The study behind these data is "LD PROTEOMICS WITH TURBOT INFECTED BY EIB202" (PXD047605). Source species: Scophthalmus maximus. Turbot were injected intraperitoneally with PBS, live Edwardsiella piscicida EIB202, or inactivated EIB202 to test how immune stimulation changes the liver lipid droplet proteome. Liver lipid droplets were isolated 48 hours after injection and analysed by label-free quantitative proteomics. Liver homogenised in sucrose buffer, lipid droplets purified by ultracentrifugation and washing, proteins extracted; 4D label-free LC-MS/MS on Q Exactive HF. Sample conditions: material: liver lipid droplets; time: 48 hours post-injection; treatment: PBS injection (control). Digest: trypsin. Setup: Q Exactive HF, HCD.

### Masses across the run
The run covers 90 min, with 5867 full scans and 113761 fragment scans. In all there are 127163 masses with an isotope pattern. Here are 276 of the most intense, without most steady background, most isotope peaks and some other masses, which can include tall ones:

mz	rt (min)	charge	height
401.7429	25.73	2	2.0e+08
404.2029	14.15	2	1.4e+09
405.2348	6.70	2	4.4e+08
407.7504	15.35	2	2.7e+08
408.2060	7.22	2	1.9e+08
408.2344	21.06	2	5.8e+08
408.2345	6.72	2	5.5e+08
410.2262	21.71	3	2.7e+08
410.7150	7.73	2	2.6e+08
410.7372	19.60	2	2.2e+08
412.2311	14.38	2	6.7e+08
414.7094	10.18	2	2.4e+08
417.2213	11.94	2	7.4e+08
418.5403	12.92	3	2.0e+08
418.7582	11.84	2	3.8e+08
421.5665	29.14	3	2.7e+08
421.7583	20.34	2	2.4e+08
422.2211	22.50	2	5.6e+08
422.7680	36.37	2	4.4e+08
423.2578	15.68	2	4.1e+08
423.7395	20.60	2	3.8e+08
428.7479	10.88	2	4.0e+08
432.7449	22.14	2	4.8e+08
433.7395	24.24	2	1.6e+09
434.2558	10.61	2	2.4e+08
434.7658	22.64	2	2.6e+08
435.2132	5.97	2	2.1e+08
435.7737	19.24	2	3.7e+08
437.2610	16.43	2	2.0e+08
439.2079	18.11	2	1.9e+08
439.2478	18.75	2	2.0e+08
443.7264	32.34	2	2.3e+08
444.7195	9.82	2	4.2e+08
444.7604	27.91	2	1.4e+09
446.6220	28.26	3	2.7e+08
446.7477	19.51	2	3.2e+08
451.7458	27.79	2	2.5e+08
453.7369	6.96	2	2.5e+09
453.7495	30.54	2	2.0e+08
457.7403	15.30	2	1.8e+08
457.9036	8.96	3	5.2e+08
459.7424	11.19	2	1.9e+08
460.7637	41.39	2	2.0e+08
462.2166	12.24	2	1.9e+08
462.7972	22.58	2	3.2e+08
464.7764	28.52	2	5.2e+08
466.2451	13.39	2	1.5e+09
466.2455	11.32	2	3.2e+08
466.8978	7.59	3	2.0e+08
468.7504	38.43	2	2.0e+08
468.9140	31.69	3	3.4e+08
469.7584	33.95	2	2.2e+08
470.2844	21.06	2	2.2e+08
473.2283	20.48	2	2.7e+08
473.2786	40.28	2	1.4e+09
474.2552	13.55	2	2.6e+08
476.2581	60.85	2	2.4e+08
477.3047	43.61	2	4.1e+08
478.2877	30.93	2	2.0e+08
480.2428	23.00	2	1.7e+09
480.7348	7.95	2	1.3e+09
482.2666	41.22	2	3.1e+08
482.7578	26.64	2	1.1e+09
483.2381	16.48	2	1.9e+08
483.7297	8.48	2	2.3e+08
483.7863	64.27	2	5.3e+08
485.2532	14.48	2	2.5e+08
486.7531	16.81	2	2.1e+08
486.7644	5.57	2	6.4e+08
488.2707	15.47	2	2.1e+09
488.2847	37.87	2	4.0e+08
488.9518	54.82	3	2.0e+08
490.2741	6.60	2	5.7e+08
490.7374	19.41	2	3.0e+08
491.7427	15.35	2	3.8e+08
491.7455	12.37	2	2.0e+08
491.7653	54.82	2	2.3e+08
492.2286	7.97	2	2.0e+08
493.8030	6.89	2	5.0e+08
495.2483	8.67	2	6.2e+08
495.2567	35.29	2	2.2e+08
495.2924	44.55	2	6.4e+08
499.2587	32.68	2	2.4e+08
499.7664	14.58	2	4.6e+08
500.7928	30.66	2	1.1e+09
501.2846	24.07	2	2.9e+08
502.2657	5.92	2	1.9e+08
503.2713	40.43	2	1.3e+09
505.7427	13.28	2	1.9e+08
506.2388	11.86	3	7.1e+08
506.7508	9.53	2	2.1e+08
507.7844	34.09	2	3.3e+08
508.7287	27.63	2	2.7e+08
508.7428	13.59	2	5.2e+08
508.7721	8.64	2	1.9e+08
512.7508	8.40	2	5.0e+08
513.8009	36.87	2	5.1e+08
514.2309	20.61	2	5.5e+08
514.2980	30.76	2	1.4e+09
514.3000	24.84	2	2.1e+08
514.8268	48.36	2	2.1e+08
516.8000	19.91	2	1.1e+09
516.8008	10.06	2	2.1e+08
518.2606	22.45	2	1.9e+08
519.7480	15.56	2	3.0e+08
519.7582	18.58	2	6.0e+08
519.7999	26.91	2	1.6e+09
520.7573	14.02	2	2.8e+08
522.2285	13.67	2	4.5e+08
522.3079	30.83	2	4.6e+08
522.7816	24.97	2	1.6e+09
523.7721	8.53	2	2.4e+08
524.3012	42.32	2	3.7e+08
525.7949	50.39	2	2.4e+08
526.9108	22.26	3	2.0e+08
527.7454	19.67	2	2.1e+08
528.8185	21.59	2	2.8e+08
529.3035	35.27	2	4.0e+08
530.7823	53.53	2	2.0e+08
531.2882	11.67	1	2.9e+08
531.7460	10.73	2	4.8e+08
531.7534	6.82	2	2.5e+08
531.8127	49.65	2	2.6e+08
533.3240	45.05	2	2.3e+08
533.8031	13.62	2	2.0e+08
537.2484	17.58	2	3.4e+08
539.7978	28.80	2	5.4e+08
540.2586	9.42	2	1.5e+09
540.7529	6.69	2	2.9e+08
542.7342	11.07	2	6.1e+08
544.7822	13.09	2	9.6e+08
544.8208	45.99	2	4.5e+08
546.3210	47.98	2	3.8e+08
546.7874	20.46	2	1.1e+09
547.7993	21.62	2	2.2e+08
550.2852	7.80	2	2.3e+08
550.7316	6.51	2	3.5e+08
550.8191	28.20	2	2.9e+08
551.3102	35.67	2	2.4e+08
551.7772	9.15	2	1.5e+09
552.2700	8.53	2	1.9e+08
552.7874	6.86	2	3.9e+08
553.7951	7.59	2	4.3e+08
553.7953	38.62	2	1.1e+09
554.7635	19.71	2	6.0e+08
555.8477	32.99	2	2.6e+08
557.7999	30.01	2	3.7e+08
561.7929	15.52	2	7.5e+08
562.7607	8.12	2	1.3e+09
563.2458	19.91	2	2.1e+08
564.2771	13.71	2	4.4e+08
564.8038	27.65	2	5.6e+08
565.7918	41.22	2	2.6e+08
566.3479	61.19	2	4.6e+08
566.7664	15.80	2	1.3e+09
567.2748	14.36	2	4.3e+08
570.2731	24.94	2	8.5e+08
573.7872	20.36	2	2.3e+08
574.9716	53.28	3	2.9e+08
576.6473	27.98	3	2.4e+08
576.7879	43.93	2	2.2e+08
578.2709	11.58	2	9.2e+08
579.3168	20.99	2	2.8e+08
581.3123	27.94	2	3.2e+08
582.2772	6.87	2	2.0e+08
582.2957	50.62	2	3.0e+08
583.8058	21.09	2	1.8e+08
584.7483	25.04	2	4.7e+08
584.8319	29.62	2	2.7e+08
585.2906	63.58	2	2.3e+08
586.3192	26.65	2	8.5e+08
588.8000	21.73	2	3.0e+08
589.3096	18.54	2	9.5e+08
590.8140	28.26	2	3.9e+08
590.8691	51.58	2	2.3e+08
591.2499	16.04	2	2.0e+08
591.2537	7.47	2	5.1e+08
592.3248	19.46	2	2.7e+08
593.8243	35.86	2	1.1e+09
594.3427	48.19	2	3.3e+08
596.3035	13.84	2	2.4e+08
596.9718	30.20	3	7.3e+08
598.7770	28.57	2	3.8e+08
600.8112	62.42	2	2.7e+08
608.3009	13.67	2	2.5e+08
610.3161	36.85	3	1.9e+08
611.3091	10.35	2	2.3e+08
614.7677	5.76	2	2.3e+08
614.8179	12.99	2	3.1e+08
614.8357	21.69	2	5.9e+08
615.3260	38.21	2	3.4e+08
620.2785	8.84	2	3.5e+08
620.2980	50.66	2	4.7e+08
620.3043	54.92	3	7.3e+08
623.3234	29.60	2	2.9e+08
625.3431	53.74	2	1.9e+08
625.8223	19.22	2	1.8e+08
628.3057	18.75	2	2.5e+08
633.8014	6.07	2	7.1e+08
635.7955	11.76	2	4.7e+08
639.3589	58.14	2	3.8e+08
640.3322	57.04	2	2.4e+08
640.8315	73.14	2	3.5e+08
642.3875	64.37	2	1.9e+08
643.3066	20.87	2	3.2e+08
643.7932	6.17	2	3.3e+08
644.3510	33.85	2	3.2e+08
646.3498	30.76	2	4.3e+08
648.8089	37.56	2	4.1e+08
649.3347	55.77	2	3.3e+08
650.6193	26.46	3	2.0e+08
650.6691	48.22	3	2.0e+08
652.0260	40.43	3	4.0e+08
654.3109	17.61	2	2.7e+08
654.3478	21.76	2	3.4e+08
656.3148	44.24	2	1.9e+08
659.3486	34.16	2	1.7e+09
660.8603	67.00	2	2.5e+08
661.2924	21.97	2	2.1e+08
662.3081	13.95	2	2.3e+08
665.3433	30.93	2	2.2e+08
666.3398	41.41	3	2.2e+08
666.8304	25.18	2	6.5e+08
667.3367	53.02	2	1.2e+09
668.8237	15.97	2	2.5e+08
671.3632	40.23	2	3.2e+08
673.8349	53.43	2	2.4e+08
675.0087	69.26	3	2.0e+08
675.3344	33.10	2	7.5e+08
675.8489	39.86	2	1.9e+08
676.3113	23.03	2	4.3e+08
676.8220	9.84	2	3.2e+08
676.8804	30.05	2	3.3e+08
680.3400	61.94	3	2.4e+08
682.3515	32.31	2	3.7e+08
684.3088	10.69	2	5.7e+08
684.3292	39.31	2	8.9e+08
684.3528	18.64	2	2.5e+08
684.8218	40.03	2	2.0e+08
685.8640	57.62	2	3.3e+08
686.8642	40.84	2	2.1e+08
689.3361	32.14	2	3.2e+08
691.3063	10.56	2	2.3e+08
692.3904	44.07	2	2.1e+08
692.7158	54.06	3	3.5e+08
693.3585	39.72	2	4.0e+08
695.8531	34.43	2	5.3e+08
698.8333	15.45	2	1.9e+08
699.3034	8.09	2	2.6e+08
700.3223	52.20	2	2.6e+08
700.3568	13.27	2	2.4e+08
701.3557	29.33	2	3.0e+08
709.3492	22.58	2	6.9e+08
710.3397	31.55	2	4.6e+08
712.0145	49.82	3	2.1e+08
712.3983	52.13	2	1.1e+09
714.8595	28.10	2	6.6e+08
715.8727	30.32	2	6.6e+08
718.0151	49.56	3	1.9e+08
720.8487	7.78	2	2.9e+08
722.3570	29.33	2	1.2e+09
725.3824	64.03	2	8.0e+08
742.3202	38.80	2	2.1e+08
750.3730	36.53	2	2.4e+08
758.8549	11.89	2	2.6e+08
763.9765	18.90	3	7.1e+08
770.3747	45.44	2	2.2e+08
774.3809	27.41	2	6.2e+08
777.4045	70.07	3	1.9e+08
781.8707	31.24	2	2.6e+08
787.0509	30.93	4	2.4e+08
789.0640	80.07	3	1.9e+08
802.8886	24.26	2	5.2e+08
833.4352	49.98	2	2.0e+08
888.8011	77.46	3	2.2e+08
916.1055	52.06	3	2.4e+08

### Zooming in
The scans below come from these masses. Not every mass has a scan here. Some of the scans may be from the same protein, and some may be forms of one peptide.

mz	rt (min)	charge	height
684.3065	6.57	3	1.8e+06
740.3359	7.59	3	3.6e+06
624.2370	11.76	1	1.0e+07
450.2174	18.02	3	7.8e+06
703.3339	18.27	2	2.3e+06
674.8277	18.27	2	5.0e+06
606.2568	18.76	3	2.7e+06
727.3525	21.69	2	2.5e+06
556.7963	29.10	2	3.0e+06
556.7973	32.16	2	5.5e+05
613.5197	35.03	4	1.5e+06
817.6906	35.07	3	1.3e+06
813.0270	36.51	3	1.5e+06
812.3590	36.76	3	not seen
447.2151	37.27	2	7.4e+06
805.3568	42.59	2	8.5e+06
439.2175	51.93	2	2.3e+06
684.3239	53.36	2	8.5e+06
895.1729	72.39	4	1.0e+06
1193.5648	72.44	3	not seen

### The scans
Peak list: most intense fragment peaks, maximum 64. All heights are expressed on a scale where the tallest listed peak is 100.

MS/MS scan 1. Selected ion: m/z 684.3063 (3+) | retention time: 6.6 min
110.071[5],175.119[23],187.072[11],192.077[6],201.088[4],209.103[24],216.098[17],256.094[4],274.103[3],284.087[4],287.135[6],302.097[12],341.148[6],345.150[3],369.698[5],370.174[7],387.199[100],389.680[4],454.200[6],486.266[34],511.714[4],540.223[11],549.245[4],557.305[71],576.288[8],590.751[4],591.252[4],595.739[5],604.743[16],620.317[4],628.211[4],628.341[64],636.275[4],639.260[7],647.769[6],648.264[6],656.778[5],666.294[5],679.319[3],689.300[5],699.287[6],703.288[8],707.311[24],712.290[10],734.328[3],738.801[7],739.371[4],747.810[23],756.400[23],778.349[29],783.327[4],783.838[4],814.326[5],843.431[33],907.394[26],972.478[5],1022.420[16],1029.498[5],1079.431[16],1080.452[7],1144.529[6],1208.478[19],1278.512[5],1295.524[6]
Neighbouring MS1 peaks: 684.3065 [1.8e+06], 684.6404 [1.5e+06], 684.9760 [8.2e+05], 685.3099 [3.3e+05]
Fragment assignments: y3 387.199; y5 557.305; y6 628.341; y4 486.266; y8 843.431; b8 778.349; b9 907.394; b2 209.103; b7 707.311; y7 756.400; b15^2+ 747.810; y1 175.119; b12 1208.478; internal SQ 216.098; b10 1022.420; b11 1079.431; b12^2+ 604.743; internal EDG 302.097; b11^2+ 540.223; internal GE 187.072; b14^2+ 712.290; b14-18^2+ 703.288; b15-18^2+ 738.801; b13-18^2+ 639.260; y3-17 370.174; b13 1295.524; y11 1144.529; b9^2+ 454.200; internal PQD 341.148; internal SQA 287.135; b13^2+ 648.264; y7-18^2+ 369.698; b12-18^2+ 595.739; b7-18 689.300; y9 972.478; y10 1029.498; imm(H) 110.071; internal EDG-18 284.087; b10^2+ 511.714; y7-17 739.371; internal AE 201.088; b5 549.245; internal DSA-18 256.094; b6 636.275; b8^2+ 389.680; b16^2+ 783.327; a7 679.319; internal DSA 274.103; b7-18^2+ 345.150
Hits: {"AHPQDSAAEDGESQAAVPDR": "99%"}
Protein: Hemopexin (F2P81_002688, A0A6A4TMU4)

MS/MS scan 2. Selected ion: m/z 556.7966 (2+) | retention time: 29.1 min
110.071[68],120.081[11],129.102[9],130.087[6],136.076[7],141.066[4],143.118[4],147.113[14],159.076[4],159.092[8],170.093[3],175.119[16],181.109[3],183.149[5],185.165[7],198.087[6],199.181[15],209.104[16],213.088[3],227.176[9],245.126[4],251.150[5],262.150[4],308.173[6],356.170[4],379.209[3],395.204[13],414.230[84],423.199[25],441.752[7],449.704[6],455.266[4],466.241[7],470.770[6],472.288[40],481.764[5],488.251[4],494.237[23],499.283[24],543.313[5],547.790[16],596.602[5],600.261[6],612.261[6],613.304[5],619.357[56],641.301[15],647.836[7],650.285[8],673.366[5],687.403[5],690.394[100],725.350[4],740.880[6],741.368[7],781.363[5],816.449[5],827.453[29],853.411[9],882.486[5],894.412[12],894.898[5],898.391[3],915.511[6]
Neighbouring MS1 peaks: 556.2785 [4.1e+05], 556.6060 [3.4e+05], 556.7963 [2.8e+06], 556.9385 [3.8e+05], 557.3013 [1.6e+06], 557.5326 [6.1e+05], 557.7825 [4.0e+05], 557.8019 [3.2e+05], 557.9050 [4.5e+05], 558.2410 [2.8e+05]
Fragment assignments: y6 690.394; y7^2+ 414.230; imm(H) 110.071; y5 619.357; y4 472.288; y7 827.453; b4 423.199; y9^2+ 499.283; b5 494.237; internal HA 209.104; parent-18^2+ 547.790; y1 175.119; b6 641.301; a4 395.204; imm(F) 120.081; a5 466.241; y8^2+ 470.770; internal GLH 308.173; internal LH 251.150; y6-17 673.366; y2-17 245.126; y4-17 455.266; y2 262.150; internal HAF 356.170; internal GLHA 379.209; internal HA-28 181.109
Hits: {"DGLHAFPISR": "99%"}
Protein: Hemopexin (F2P81_002688, A0A6A4TMU4)

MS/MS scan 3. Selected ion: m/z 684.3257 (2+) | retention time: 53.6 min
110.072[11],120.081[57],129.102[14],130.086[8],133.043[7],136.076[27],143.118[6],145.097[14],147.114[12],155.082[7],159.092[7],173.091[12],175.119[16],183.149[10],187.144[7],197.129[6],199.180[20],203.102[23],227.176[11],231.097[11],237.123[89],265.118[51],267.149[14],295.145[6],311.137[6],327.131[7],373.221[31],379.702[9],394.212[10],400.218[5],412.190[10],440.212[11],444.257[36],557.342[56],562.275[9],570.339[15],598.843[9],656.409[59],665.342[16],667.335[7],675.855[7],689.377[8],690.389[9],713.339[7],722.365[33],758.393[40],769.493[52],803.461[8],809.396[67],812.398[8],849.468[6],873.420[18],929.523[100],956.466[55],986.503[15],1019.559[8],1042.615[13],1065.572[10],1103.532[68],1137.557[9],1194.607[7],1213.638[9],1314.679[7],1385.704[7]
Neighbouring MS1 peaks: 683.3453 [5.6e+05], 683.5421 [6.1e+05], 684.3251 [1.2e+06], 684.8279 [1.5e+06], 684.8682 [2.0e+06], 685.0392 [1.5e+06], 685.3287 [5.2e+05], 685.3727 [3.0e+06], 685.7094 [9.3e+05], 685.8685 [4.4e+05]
Fragment assignments: a2 237.123; y9 1103.532; y7 809.396; imm(F) 120.081; y8 956.466; b2 265.118; y6 722.365; imm(Y) 136.076; y5 665.342; y1 175.119; b3 412.190
Hits: {"TYFFSGPVYMR": "99%"}
Protein: Hemopexin (F2P81_002688, A0A6A4TMU4)
Looks chimeric with: GDGPIC[+57.0215]LVLAPTR (2+, m/z 684.87): b4 327.131; y3 373.221; b5 440.212; y4 444.257; y5 557.342; y6 656.409; y7 769.493; b8 812.398; y8 929.523

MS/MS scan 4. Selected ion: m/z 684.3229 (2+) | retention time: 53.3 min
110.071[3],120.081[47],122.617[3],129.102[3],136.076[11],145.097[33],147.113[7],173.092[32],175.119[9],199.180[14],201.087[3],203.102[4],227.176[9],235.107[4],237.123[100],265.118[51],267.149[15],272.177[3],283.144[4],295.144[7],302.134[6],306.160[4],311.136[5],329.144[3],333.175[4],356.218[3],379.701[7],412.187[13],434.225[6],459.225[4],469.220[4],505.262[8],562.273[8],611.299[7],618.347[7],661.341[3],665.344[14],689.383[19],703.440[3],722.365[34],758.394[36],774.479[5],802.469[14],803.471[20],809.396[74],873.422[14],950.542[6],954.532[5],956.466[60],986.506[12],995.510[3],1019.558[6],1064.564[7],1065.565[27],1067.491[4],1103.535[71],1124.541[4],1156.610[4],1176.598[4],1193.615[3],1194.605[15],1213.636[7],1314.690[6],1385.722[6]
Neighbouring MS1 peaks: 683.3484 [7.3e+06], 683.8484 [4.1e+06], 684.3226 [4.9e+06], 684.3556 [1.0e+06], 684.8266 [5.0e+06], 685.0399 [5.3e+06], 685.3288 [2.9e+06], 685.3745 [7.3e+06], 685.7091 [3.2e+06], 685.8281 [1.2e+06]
Same precursor as scan 3 and at about the same time. Recurring here: scan 3's b2, b3, y1, y5, y6, y7, y8 and y9.
Fragment assignments: a2 237.123; y7 809.396; y9 1103.535; y8 956.466; b2 265.118; imm(F) 120.081; y6 722.365; internal FF-28 267.149; y5 665.344; b3 412.187; imm(Y) 136.076; y1 175.119; internal FF 295.144; internal YF 311.136; internal FS 235.107; internal YF-28 283.144; y3 469.220; y2 306.160; y5^2+ 333.175
Hits: {"TYFFSGPVYMR": "90%"}
Protein: Hemopexin (F2P81_002688, A0A6A4TMU4)
Looks chimeric with: LLEAQIATGGIIDPVYSHR (3+, m/z 685.04): b2 227.176; b3 356.218; y4 562.273; y5 661.341; y6 758.394; y7 873.422; b10 954.532; y8 986.506; y10 1156.610; y11 1213.636; y13 1385.722

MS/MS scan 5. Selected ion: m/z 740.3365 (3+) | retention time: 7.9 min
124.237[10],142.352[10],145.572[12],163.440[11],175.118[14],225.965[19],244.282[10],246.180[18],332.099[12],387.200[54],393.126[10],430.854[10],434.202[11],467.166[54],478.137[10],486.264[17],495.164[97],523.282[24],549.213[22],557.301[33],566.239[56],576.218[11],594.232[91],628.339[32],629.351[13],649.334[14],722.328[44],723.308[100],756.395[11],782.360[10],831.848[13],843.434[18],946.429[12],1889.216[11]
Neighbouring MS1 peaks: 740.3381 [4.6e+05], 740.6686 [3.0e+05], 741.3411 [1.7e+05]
Relative to scan 1, this peptide measures about 168.09 Da heavier. The peaks in common include scan 1's y1, y3, y4, y5, y6, y7 and y8. Moved by the same mass, divided by the ion's charge: scan 1's b8 to 946.429 (b10 here), b15^2+ to 831.848 (b17^2+ here).
Fragment assignments: y3 387.200; y5 557.301; y6 628.339; y8 843.434; y4 486.264; y1 175.118; b17^2+ 831.848; b10 946.429; y7 756.395
Hits: {"APAHPQDSAAEDGESQAAVPDR": "90%"}
Protein: Hemopexin (F2P81_002688, A0A6A4TMU4)

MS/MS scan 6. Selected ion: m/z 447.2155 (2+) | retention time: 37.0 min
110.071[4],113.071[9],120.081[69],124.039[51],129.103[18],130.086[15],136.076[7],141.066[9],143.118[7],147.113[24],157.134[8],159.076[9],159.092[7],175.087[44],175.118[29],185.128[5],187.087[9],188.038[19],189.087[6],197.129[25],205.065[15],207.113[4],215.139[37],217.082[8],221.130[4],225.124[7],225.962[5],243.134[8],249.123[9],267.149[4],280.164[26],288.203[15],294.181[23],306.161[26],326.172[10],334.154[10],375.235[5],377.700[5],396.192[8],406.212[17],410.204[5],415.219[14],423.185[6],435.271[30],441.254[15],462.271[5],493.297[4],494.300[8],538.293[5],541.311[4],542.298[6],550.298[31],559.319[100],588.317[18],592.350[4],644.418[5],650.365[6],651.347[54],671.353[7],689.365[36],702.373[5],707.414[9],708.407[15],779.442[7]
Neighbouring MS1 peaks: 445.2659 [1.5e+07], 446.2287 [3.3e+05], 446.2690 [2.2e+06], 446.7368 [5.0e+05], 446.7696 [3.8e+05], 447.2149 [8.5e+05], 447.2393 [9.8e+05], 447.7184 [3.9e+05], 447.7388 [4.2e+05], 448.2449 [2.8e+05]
Fragment assignments: imm(F) 120.081; y5 689.365; y1 147.113; y2 294.181; y4 588.317; y1-18 129.103; y3 441.254; b2 205.065; y1-17 130.086; parent-64^2+ 415.219; b2-64 141.066; internal TFF 396.192; y5-18 671.353
Hits: {"GM[+15.9949]TFFFK": "99%"}
Protein: Hemopexin (F2P81_002688, A0A6A4TMU4)

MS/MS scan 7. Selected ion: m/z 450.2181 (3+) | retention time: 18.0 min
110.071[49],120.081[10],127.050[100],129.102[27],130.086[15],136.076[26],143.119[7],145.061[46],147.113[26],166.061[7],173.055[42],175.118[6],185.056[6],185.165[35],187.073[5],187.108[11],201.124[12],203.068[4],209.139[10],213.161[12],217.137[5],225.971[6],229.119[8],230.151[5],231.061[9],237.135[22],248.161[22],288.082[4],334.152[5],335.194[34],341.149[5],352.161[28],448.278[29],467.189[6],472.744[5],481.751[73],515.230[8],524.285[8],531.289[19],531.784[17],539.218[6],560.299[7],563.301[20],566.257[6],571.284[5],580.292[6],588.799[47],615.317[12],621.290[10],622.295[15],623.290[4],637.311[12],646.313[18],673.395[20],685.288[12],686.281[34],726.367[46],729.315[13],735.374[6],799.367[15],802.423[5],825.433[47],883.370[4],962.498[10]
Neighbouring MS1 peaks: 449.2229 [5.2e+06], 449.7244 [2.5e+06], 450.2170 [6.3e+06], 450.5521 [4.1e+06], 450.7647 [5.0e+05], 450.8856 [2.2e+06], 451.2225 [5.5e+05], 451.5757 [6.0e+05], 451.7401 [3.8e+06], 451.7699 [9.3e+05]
Fragment assignments: y8^2+ 481.751; imm(H) 110.071; y10^2+ 588.799; y7 825.433; y6 726.367; a2 145.061; b2 173.055; y3 335.194; y4 448.278; internal DVH 352.161; y1-18 129.102; y1 147.113; imm(Y) 136.076; y2 248.161; internal VH 237.135; y5 563.301; y9^2+ 531.289; y11^2+ 646.313; y1-17 130.086; y11-18^2+ 637.311; internal LS 201.124; internal VH-28 209.139; y8 962.498; internal DD 231.061; internal DL 229.119; internal DDVH 467.189; y10-17^2+ 580.292; y2-18 230.151; y8-18^2+ 472.744; b3 288.082; internal DD-28 203.068; b8-18 883.370
Hits: {"GDDVHVYDLSTK": "99%"}
Protein: Hemopexin (F2P81_002688, A0A6A4TMU4)

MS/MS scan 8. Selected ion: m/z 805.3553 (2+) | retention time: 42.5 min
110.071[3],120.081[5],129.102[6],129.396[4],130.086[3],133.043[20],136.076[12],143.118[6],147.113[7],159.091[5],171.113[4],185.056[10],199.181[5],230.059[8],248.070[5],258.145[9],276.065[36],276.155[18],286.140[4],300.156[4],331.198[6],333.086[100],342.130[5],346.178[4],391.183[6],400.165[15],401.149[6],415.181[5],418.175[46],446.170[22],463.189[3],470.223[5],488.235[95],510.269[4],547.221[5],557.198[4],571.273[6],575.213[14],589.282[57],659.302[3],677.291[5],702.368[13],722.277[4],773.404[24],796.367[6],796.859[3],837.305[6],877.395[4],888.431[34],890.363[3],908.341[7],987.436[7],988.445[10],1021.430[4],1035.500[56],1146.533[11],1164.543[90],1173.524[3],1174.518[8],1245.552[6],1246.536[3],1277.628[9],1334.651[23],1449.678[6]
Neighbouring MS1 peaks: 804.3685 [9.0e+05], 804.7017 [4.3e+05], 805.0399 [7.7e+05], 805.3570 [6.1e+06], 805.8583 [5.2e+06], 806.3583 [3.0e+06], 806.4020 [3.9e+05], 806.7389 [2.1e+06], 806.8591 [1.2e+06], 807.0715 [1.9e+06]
Fragment assignments: b3 333.086; y4 488.235; y10 1164.543; y5 589.282; y9 1035.500; a4 418.175; b2 276.065; y8 888.431; y7 773.404; y12 1334.651; b4 446.170; a1 133.043; y2 276.155; b5 575.213; y6 702.368; y10-18 1146.533; y2-18 258.145; y11 1277.628; y1 147.113; b8 908.341; y1-18 129.102; y5-18 571.273; y3 391.183; b7 837.305; internal GI-28 143.118; y13 1449.678; a5 547.221; y4-18 470.223; a2 248.070; imm(F) 120.081; internal PDE 342.130; internal DGIE 415.181; b6 722.277; internal GIE 300.156; b9 1021.430; internal GI 171.113; b5-18 557.198; internal DGI 286.140; y1-17 130.086
Hits: {"C[+57.0215]DGIEFDAITPDEK": "99%"}
Protein: Hemopexin (F2P81_002688, A0A6A4TMU4)

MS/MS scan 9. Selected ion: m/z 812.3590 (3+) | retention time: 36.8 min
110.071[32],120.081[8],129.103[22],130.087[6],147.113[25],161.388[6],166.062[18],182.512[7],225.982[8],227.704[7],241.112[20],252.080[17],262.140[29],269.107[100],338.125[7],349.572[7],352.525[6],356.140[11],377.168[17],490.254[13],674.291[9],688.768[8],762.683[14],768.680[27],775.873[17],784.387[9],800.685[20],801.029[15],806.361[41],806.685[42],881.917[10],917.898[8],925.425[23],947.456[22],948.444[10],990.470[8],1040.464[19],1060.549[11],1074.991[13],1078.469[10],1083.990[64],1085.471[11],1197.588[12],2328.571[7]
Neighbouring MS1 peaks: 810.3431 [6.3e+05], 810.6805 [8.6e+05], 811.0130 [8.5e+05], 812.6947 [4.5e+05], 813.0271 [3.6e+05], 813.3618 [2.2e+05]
Fragment assignments: b2 269.107; y18^2+ 1083.990; parent-17^3+ 806.685; parent-18^3+ 806.361; imm(H) 110.071; y2 262.140; y19^3+ 768.680; y1 147.113; y15^2+ 925.425; y1-18 129.103; y7 947.456; a2 241.112; y17^2+ 1040.464; y12^2+ 775.873; y3 377.168; y4 490.254; y18-18^2+ 1074.991; y9 1197.588; b3 356.140; y8 1060.549; b18-18^2+ 1078.469; y14^2+ 881.917; y6 784.387; imm(F) 120.081; b3-18 338.125; y1-17 130.087
Hits: {"MHSTESPDTHDHIYFFLDDK": "99%"}
Protein: Hemopexin (F2P81_002688, A0A6A4TMU4)

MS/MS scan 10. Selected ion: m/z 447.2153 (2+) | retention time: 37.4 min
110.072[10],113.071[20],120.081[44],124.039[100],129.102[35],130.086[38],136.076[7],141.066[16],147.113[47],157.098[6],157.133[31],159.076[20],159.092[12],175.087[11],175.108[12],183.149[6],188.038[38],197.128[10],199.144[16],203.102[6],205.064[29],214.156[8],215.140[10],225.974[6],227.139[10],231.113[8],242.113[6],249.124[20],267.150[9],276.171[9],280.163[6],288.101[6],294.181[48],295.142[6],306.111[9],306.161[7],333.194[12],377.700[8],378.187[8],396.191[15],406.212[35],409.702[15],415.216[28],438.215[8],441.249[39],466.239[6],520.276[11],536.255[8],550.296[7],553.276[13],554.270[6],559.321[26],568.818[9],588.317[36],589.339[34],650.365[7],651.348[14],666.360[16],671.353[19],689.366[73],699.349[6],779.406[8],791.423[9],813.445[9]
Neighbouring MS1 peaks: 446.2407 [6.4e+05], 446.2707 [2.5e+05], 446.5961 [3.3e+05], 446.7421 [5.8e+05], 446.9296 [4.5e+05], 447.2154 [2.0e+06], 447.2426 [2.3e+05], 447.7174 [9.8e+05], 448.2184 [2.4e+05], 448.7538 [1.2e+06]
The same precursor as scan 6 and at about the same time. Shared peaks include scan 6's b2, y1, y2, y3, y4 and y5.
Fragment assignments: y5 689.366; y2 294.181; y1 147.113; imm(F) 120.081; y3 441.249; y1-17 130.086; y4 588.317; y1-18 129.102; b2 205.064; parent-64^2+ 415.216; y5-18 671.353; b2-64 141.066; internal TFF 396.191; y6-18^2+ 409.702; b3 306.111; y2-18 276.171; b3-64 242.113; b3-18 288.101
Hits: {"GM[+15.9949]TFFFK": "99%"}
Protein: Hemopexin (F2P81_002688, A0A6A4TMU4)

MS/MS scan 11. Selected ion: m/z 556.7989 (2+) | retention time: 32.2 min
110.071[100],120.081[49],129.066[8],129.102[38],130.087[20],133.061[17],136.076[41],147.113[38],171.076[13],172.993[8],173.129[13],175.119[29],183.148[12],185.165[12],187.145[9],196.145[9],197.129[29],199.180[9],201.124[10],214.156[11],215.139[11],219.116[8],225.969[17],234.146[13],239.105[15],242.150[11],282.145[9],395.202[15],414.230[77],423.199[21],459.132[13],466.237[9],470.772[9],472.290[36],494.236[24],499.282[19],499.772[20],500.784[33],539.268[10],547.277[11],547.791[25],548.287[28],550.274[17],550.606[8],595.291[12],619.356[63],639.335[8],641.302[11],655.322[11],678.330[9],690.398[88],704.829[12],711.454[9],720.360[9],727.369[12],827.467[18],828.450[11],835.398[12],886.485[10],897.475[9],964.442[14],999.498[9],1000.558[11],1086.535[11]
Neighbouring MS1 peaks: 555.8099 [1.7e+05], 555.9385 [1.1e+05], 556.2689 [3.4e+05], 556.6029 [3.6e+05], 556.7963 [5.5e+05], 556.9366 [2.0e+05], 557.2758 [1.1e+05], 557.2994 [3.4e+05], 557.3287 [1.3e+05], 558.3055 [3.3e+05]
The same precursor as scan 2, but 3 min later. Recurring here: that scan's b6, y1, y4, y5, y6, y7^2+, y8^2+ and y9^2+.
Fragment assignments: imm(H) 110.071; y6 690.398; y7^2+ 414.230; y5 619.356; imm(F) 120.081; y4 472.290; y1 175.119; parent-17^2+ 548.287; parent-18^2+ 547.791; b5 494.236; b4 423.199; y9^2+ 499.282; a4 395.202; internal IS-28 173.129; b6 641.302; internal IS 201.124; y8^2+ 470.772
Hits: {"DGLHAFPISR": "99%"}
Protein: Hemopexin (F2P81_002688, A0A6A4TMU4)

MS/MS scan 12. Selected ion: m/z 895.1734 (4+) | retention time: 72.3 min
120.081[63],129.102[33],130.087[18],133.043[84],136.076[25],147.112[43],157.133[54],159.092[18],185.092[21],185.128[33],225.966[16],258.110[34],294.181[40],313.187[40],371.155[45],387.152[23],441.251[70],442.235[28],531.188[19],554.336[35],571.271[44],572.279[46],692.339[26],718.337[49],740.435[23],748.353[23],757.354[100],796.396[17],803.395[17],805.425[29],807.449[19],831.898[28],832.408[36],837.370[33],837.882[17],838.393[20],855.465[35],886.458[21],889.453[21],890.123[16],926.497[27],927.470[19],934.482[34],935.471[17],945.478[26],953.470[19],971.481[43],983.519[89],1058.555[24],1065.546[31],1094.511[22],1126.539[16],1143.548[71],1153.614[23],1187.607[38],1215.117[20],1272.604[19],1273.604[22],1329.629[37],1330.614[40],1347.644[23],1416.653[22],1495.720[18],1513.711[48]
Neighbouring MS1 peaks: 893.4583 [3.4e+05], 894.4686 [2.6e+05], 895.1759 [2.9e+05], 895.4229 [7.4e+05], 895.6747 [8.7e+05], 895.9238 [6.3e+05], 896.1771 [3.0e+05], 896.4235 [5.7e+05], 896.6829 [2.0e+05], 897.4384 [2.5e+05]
Fragment assignments: y14^2+ 757.354; y9 983.519; imm(C(cam)) 133.043; y10 1143.548; y3 441.251; imm(F) 120.081; a2 157.133; b6 718.337; y14 1513.711; y10^2+ 572.279; internal PSGE 371.155; b5 571.271; y1 147.112; b9 971.481; b3 313.187; y2 294.181; y12 1329.629; b16^2+ isotope 832.408; y4 554.336; y7 855.465; internal QE 258.110; b2 185.128; y1-18 129.102; y15^2+ 837.370; b4 442.235; b16^2+ 831.898; y8 926.497; y14-18^2+ 748.353; internal QEE 387.152; y6 740.435; y13 1416.653; y11 isotope 1273.604; internal PS 185.092; b9-18 953.470; y11 1272.604; internal PSGEC[+57.0215] 531.188; y1-17 130.087; b15^2+ 796.396; y10-17 1126.539
Hits: {"AIQEEFPGVPSHLDAAIEC[+57.0215]PSGEC[+57.0215]GADSVIFFK": "99%"}
Protein: Hemopexin (F2P81_002688, A0A6A4TMU4)

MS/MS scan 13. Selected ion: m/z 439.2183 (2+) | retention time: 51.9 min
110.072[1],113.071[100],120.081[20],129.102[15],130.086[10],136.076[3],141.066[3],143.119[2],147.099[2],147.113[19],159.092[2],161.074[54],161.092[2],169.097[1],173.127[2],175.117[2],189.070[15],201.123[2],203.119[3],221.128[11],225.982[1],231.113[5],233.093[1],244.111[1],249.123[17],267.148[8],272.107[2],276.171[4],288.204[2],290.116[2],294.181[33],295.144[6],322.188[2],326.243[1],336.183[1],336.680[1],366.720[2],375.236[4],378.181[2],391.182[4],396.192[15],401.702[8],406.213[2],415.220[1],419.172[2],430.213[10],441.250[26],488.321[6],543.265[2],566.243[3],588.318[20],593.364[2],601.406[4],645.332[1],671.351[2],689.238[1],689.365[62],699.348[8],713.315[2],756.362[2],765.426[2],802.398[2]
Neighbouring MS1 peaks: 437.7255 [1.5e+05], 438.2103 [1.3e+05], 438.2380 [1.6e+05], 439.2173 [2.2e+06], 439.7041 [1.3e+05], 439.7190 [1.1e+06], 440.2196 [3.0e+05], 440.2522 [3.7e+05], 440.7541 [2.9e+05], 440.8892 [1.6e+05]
Compared with scan 10, the neutral mass is about 15.99 Da lighter. The peaks in common include scan 10's y1, y2, y3, y4 and y5. Moved by the same mass: that scan's b2 to 189.070, b3 to 290.116.
Fragment assignments: y5 689.365; a2 161.074; y2 294.181; y3 441.250; imm(F) 120.081; y4 588.318; y1 147.113; internal TF 249.123; b2 189.070; y1-18 129.102; internal TFF 396.192; internal TF-28 221.128; parent-18^2+ 430.213; y1-17 130.086; y6-18^2+ 401.702; internal FF-28 267.148; internal FF 295.144; internal TF-18 231.113; y2-18 276.171; b5-18 566.243; b3 290.116; b4-18 419.172; internal TFF-18 378.181; b6-18 713.315; y6-18 802.398; y5-18 671.351; b3-18 272.107; internal MT 233.093; y5-18^2+ 336.183
Hits: {"GMTFFFK": "99%"}
Protein: Hemopexin (F2P81_002688, A0A6A4TMU4)

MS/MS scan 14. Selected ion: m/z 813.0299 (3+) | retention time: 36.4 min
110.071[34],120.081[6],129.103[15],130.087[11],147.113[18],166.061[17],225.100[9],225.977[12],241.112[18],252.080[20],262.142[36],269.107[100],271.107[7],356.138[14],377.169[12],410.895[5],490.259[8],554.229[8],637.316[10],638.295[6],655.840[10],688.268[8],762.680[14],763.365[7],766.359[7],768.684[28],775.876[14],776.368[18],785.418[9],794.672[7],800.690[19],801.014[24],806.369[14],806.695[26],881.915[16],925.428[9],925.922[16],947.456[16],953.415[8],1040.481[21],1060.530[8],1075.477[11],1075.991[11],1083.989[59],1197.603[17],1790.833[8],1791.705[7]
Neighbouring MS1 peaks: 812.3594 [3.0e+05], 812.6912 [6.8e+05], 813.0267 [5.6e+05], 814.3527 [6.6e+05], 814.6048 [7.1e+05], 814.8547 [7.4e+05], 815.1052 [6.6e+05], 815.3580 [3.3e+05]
Fragment assignments: b2 269.107; y18^2+ 1083.989; y2 262.142; imm(H) 110.071; y19^3+ 768.684; parent-17^3+ 806.695; y17^2+ 1040.481; y1 147.113; a2 241.112; y9 1197.603; y15^2+ isotope 925.922; y14^2+ 881.915; y7 947.456; y1-18 129.103; parent-18^3+ 806.369; y12^2+ 775.876; b3 356.138; y3 377.169; y1-17 130.087; y18-17^2+ 1075.477; y5 637.316; y15^2+ 925.428; internal HS 225.100; y8 1060.530; b12^2+ 688.268; y4 490.259; imm(F) 120.081
Hits: {"MHSTESPDTHDHIYFFLDDK picked at isotope +2": "99%"}
Protein: Hemopexin (F2P81_002688, A0A6A4TMU4)

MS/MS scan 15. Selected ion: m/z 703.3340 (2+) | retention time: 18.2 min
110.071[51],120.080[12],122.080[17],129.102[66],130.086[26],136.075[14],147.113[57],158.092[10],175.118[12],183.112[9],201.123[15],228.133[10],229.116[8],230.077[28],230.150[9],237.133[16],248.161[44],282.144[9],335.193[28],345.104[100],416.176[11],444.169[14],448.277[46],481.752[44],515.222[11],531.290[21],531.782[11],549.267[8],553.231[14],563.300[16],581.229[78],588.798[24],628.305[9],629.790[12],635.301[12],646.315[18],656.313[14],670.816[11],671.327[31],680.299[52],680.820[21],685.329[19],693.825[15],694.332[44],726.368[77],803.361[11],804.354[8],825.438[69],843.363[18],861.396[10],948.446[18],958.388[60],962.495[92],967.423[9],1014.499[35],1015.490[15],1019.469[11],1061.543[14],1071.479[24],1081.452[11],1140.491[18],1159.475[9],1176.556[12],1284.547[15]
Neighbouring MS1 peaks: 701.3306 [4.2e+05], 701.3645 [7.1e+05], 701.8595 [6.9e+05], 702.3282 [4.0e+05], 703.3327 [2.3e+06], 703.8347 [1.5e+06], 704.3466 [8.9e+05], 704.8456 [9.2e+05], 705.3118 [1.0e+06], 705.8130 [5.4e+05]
Relative to scan 7, the neutral mass is about 57.02 Da heavier. The peaks in common include that scan's y5, y6, y7, y8, y8^2+, y9^2+, y10^2+ and y11^2+. Shifted by that mass: scan 7's b2 to 230.077, b3 to 345.104.
Fragment assignments: b3 345.104; y8 962.495; b5 581.229; y6 726.368; y7 825.438; y1-18 129.102; b8 958.388; y1 147.113; b6 680.299; imm(H) 110.071; y4 448.277; y8^2+ 481.752; y2 248.161; parent-18^2+ 694.332; b2 230.077; y3 335.193; y1-17 130.086; b9 1071.479; y10^2+ 588.798; y9^2+ 531.290; b7 843.363; y11^2+ 646.315; b10-18 1140.491; internal VH 237.133; y5 563.300; internal LS 201.123; imm(Y) 136.075; b4 444.169; internal HVYD 515.222; a4 416.176; internal LS-18 183.112; y2-18 230.150
Hits: {"[+57.0215]-GDDVHVYDLSTK": "90%"}
Protein: Hemopexin (F2P81_002688, A0A6A4TMU4)

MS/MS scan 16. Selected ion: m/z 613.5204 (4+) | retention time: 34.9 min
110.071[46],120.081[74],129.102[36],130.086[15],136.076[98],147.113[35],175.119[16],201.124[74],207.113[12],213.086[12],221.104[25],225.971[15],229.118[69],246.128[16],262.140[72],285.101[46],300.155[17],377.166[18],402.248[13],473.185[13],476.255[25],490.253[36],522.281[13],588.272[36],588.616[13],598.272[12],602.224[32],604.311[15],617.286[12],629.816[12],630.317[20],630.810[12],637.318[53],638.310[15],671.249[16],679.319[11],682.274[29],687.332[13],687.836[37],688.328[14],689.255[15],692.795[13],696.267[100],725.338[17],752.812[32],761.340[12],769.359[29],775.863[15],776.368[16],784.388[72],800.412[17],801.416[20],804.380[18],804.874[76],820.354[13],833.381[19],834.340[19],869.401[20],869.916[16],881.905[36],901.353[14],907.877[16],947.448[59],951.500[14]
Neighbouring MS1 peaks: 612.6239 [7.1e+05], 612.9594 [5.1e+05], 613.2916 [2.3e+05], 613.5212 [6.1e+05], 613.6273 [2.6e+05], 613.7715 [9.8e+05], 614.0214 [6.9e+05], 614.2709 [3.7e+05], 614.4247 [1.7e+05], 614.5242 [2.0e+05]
Relative to scan 9, the neutral mass is about 16.00 Da heavier. Shared peaks include that scan's y1, y2, y3, y4, y6, y7, y12^2+ and y14^2+. Moved by the same mass: scan 9's b2 to 285.101.
Fragment assignments: b12^2+ 696.267; imm(Y) 136.076; imm(F) 120.081; internal LD-28 201.124; y6 784.388; y2 262.140; internal LD 229.118; y7 947.448; y5 637.318; b2 285.101; imm(H) 110.071; y14^3+ 588.272; y1-18 129.102; y4 490.253; y14^2+ 881.905; y1 147.113; b5 602.224; b13^2+ 752.812; b2-64 221.104; y13^2+ 833.381; b14^2+ 834.340; y3 377.166; y11^2+ 725.338; b6-18 671.249; b15^2+ 907.877; y12^2+ isotope 776.368; y1-17 130.086; y12^2+ 775.863; b6 689.255; b4 473.185; internal PD 213.086; y15^3+ 617.286
Hits: {"M[+15.9949]HSTESPDTHDHIYFFLDDK": "99%"}
Protein: Hemopexin (F2P81_002688, A0A6A4TMU4)

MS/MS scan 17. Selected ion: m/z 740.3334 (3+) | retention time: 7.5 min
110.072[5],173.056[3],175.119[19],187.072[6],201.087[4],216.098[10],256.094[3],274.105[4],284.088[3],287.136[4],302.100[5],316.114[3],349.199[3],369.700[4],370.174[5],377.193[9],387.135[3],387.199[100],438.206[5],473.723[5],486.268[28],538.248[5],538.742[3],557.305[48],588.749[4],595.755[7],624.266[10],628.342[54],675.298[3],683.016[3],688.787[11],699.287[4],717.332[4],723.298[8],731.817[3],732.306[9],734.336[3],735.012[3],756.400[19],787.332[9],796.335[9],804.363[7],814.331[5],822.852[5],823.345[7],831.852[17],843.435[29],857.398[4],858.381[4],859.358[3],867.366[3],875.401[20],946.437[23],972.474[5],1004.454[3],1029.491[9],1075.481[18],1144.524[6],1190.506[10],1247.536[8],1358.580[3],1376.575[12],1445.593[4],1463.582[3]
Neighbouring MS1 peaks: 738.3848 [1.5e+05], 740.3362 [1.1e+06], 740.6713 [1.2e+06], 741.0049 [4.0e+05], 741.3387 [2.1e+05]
Same precursor as scan 5 and at about the same time. Shared peaks include scan 5's b17^2+, y1, y3, y4, y5, y6, y7 and y8.
Fragment assignments: y3 387.199; y6 628.342; y5 557.305; y8 843.435; y4 486.268; b10 946.437; b9 875.401; y1 175.119; y7 756.400; b11 1075.481; b17^2+ 831.852; b14 1376.575; b14^2+ 688.787; b13^2+ 624.266; internal SQ 216.098; b12 1190.506; b15^2+ 732.306; b16^2+ 796.335; y10 1029.491; b8-17 787.332; b4 377.193; b15-18^2+ 723.298; b13 1247.536; b12^2+ 595.755; b8 804.363; b17-17^2+ 823.345; internal GE 187.072; y11 1144.524; internal EDG 302.100; b17-18^2+ 822.852; b11^2+ 538.248; b9^2+ 438.206; y3-17 370.174; imm(H) 110.072; y9 972.474; b10^2+ 473.723; y7-18^2+ 369.700; internal DSA 274.105; b7 717.332; b9-17 858.381; internal SQA 287.136; b15-18 1445.593; internal AE 201.087; b9-18 857.398; internal AED 316.114; b18^2+ 867.366; internal DSA-18 256.094; internal EDG-18 284.088; internal DG 173.056; parent-18^3+ 734.336; a4 349.199
Hits: {"APAHPQDSAAEDGESQAAVPDR": "99%"}
Protein: Hemopexin (F2P81_002688, A0A6A4TMU4)

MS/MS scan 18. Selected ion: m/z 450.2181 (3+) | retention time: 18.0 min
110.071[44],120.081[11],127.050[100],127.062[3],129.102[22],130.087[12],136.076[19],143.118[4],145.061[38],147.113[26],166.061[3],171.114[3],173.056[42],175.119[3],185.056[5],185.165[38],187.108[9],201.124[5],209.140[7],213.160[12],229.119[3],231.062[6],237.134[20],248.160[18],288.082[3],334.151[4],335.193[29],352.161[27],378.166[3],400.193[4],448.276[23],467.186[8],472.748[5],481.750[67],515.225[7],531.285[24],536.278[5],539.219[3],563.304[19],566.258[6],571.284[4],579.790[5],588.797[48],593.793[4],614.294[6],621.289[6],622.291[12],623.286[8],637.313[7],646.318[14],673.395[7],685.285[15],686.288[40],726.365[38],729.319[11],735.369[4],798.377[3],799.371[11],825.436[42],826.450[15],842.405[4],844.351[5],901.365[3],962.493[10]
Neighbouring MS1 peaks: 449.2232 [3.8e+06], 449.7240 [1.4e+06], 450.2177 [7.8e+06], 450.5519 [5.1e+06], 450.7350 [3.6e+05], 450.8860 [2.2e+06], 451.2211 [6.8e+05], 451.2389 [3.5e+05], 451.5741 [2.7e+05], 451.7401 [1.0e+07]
Same precursor as scan 7 and at about the same time. The peaks in common include scan 7's y5, y6, y7, y8, y8^2+, y9^2+, y10^2+ and y11^2+.
Fragment assignments: y8^2+ 481.750; y10^2+ 588.797; imm(H) 110.071; b2 173.056; y7 825.436; y6 726.365; a2 145.061; y3 335.193; internal DVH 352.161; y1 147.113; y9^2+ 531.285; y4 448.276; y1-18 129.102; internal VH 237.134; imm(Y) 136.076; y5 563.304; y2 248.160; y11^2+ 646.318; y1-17 130.087; y8 962.493; internal DDVH 467.186; y11-18^2+ 637.313; internal VH-28 209.140; internal HVYD 515.225; internal DD 231.062; internal LS 201.124; y8-18^2+ 472.748; y10-18^2+ 579.790; b3 288.082; internal VYD 378.166; internal DL 229.119; b8 901.365
Hits: {"GDDVHVYDLSTK": "99%"}
Protein: Hemopexin (F2P81_002688, A0A6A4TMU4)

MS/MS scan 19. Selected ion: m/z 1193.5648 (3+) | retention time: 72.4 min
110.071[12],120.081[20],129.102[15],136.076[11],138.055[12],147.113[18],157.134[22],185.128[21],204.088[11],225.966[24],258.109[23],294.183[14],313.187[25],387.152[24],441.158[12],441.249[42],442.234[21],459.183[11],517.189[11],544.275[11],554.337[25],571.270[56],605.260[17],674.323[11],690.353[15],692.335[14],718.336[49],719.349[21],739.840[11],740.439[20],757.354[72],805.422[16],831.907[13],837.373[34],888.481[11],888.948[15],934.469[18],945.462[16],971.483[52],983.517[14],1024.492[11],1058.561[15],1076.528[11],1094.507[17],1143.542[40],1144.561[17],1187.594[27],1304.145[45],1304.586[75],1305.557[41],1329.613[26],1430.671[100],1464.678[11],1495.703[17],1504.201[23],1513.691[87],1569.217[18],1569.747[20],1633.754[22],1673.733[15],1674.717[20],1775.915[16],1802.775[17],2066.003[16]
Fragment assignments: y27^2+ 1430.671; y14 1513.691; y14^2+ 757.354; b5 571.270; b9 971.483; b6 718.336; y3 441.249; y10 1143.542; y15^2+ 837.373; y12 1329.613; b3 313.187; y4 554.337; internal QEE 387.152; internal QE 258.109; y28^2+ 1504.201; a2 157.134; b31-18^2+ 1633.754; b2 185.128; b4 442.234; y6 740.439; imm(F) 120.081; b30^2+ 1569.217; y1 147.113; y14-18 1495.703; y16 1802.775; b17 1775.915; y15 1673.733; y1-18 129.102; y9 983.517; y2 294.183; b16^2+ 831.907; imm(H) 110.071; b19-17^2+ 1024.492
Hits: {"AIQEEFPGVPSHLDAAIEC[+57.0215]PSGEC[+57.0215]GADSVIFFK picked at isotope +1": "99%"}
Protein: Hemopexin (F2P81_002688, A0A6A4TMU4)

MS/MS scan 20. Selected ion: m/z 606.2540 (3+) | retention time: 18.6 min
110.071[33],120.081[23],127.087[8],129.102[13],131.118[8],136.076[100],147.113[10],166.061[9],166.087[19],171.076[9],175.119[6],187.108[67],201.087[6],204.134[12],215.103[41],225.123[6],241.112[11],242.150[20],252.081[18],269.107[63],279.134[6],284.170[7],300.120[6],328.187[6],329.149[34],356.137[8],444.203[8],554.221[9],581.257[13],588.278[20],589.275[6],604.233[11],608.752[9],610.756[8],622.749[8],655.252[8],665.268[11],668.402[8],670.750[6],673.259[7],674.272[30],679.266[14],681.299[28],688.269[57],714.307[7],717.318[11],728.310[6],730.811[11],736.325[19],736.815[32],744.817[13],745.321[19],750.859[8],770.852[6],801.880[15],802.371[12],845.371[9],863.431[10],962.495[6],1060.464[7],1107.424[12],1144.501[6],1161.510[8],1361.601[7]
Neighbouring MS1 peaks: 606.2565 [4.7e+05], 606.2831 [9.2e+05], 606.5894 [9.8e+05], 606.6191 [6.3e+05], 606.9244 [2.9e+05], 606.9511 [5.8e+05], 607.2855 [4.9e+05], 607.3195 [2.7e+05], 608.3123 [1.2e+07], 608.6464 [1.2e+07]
Relative to scan 9, this peptide measures about 618.32 Da lighter. Shared peaks include that scan's b2 and b3. Moved by the same mass: that scan's y7 to 329.149 (y2 here).
Fragment assignments: imm(Y) 136.076; b2 269.107; b12^2+ 688.269; y2 329.149; imm(H) 110.071; imm(F) 120.081; b13^2+ isotope 745.321; y1 166.087; b12-18^2+ 679.266; b13^2+ 744.817; a2 241.112; b6-18 655.252; b3 356.137; b6 673.259; y9 1144.501; internal SPD 300.120
Hits: {"MHSTESPDTHDHIYF": "75%"}
Protein: Hemopexin (F2P81_002688, A0A6A4TMU4), if the peptide is right

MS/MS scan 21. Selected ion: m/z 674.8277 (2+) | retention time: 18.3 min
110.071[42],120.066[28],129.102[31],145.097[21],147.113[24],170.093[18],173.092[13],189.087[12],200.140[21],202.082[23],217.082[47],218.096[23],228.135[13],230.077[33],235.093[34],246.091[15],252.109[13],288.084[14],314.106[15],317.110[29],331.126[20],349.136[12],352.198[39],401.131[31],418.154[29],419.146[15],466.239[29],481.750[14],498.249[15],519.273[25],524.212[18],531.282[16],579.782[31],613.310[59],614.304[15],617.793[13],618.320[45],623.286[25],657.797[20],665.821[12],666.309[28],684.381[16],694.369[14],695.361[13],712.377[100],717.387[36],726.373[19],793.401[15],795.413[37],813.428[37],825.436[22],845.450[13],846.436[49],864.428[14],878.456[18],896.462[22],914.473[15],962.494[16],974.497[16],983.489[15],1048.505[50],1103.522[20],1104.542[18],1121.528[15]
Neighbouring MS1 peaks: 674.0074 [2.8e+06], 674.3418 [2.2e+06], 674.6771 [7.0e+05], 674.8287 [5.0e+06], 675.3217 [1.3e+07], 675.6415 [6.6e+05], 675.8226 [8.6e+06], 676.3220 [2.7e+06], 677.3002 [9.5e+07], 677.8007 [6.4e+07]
Same neutral mass as scan 7, in a different charge state and at about the same time. The peaks in common include scan 7's b3, y1, y6, y7, y8, y8^2+ and y9^2+.
Fragment assignments: imm(H) 110.071; y1-18 129.102; parent-17^2+ 666.309; b6 623.286; y1 147.113; y7 825.436; y6 726.373; b5 524.212; y8 962.494; y9^2+ 531.282; y8^2+ 481.750; b3 288.084; parent-18^2+ 665.821
Hits: {"GDDVHVYDLSTK": "90%"}
Protein: Hemopexin (F2P81_002688, A0A6A4TMU4)

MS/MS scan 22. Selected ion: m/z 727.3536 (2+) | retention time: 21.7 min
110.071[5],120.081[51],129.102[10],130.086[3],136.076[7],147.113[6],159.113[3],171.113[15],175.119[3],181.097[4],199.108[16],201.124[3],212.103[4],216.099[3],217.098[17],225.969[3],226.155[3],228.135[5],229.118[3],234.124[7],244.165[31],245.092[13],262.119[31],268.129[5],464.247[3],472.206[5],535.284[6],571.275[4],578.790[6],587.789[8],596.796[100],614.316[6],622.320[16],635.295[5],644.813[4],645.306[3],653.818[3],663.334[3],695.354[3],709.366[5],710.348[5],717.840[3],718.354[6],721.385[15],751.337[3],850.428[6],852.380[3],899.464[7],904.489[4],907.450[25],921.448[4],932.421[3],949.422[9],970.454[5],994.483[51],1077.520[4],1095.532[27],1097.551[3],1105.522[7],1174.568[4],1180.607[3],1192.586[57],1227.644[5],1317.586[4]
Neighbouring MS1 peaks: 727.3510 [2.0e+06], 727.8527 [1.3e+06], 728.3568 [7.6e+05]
Fragment assignments: y12^2+ 596.796; y12 1192.586; imm(F) 120.081; y10 994.483; y2 244.165; b2 262.119; y11 1095.532; y9 907.450; y6 622.320; internal PT 199.108; y7 721.385; internal PT-28 171.113; b2-17 245.092; y1-18 129.102; y12-18^2+ 587.789; a2 234.124; imm(Y) 136.076; y1 147.113; y5 535.284; y8 850.428; internal PTSGE 472.206; y12-18 1174.568; internal PT-18 181.097; internal PTSGEV 571.275; y11-18 1077.520; y13-18^2+ 644.813; internal NP 212.103; y1-17 130.086; y13^2+ 653.818; y2-18 226.155; internal EV-28 201.124; y4 464.247; internal EV 229.118; y13-17^2+ 645.306; internal SAG 216.099
Hits: {"FNPTSGEVSAGYPK": "99%"}
Protein: Hemopexin (F2P81_002688, A0A6A4TMU4)

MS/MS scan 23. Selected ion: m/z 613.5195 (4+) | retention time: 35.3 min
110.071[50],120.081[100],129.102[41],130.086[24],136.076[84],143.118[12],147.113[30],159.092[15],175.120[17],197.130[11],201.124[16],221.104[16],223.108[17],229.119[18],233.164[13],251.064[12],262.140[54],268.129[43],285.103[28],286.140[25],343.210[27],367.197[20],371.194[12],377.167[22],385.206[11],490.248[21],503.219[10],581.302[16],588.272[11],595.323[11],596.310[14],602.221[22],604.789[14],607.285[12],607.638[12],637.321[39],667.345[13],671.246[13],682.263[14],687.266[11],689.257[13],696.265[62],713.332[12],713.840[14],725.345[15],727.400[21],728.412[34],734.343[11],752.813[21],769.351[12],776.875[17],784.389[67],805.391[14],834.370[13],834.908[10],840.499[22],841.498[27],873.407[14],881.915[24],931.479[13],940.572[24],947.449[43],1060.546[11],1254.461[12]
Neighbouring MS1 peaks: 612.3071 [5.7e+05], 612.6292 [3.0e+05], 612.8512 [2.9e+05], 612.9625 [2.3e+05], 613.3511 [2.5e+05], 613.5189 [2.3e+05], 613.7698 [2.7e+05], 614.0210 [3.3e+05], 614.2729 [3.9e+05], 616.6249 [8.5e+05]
The same precursor as scan 16 and at about the same time. The peaks in common include that scan's y3, y4, y5, y6, y7, y11^2+, y14^2+ and y14^3+.
Fragment assignments: imm(F) 120.081; imm(Y) 136.076; y6 784.389; b12^2+ 696.265; y2 262.140; imm(H) 110.071; y7 947.449; y1-18 129.102; y5 637.321; y1 147.113; b2 285.103; y14^2+ 881.915; y1-17 130.086; y3 377.167; b5 602.221; b13^2+ 752.813; y4 490.248; internal LD 229.119; b2-64 221.104; internal LD-28 201.124; y11^2+ 725.345; y14-17^2+ 873.407; b6-18 671.246; b6 689.257; b11 1254.461; y8 1060.546; y14^3+ 588.272; b12-18^2+ 687.266
Hits: {"M[+15.9949]HSTESPDTHDHIYFFLDDK": "99%"}
Protein: Hemopexin (F2P81_002688, A0A6A4TMU4)

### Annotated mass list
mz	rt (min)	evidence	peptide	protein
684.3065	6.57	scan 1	AHPQDSAAEDGESQAAVPDR	Hemopexin (A0A6A4TMU4)
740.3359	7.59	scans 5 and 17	APAHPQDSAAEDGESQAAVPDR	Hemopexin (A0A6A4TMU4)
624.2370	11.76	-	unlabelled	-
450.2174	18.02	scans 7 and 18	GDDVHVYDLSTK	Hemopexin (A0A6A4TMU4)
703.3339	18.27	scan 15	[+57.0215]-GDDVHVYDLSTK	Hemopexin (A0A6A4TMU4)
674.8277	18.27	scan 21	GDDVHVYDLSTK	Hemopexin (A0A6A4TMU4)
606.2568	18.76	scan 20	MHSTESPDTHDHIYF (uncertain)	Hemopexin (A0A6A4TMU4), if the peptide is right
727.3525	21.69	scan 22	FNPTSGEVSAGYPK	Hemopexin (A0A6A4TMU4)
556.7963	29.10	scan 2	DGLHAFPISR	Hemopexin (A0A6A4TMU4)
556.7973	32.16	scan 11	DGLHAFPISR	Hemopexin (A0A6A4TMU4)
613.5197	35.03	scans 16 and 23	M[+15.9949]HSTESPDTHDHIYFFLDDK	Hemopexin (A0A6A4TMU4)
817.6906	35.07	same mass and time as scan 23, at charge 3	M[+15.9949]HSTESPDTHDHIYFFLDDK	Hemopexin (A0A6A4TMU4)
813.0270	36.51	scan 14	MHSTESPDTHDHIYFFLDDK picked at isotope +2	Hemopexin (A0A6A4TMU4)
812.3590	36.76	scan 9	MHSTESPDTHDHIYFFLDDK	Hemopexin (A0A6A4TMU4)
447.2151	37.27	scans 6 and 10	GM[+15.9949]TFFFK	Hemopexin (A0A6A4TMU4)
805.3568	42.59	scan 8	C[+57.0215]DGIEFDAITPDEK	Hemopexin (A0A6A4TMU4)
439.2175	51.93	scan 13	GMTFFFK	Hemopexin (A0A6A4TMU4)
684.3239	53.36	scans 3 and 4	TYFFSGPVYMR	Hemopexin (A0A6A4TMU4)
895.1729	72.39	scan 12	AIQEEFPGVPSHLDAAIEC[+57.0215]PSGEC[+57.0215]GADSVIFFK	Hemopexin (A0A6A4TMU4)
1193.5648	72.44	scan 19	AIQEEFPGVPSHLDAAIEC[+57.0215]PSGEC[+57.0215]GADSVIFFK picked at isotope +1	Hemopexin (A0A6A4TMU4)

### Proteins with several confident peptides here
- Scans 1, 2, 3, 4, 5, 6, 7, 8, 9, 10, 11, 12, 13, 14, 15, 16, 17, 18, 19, 21, 22 and 23: 10 peptides of Hemopexin (F2P81_002688, A0A6A4TMU4). These scans cover residues 20-62, 99-118, 134-178, 212-225, 264-274 and 280-289 of its 453 residues. Scan 20 may belong here too.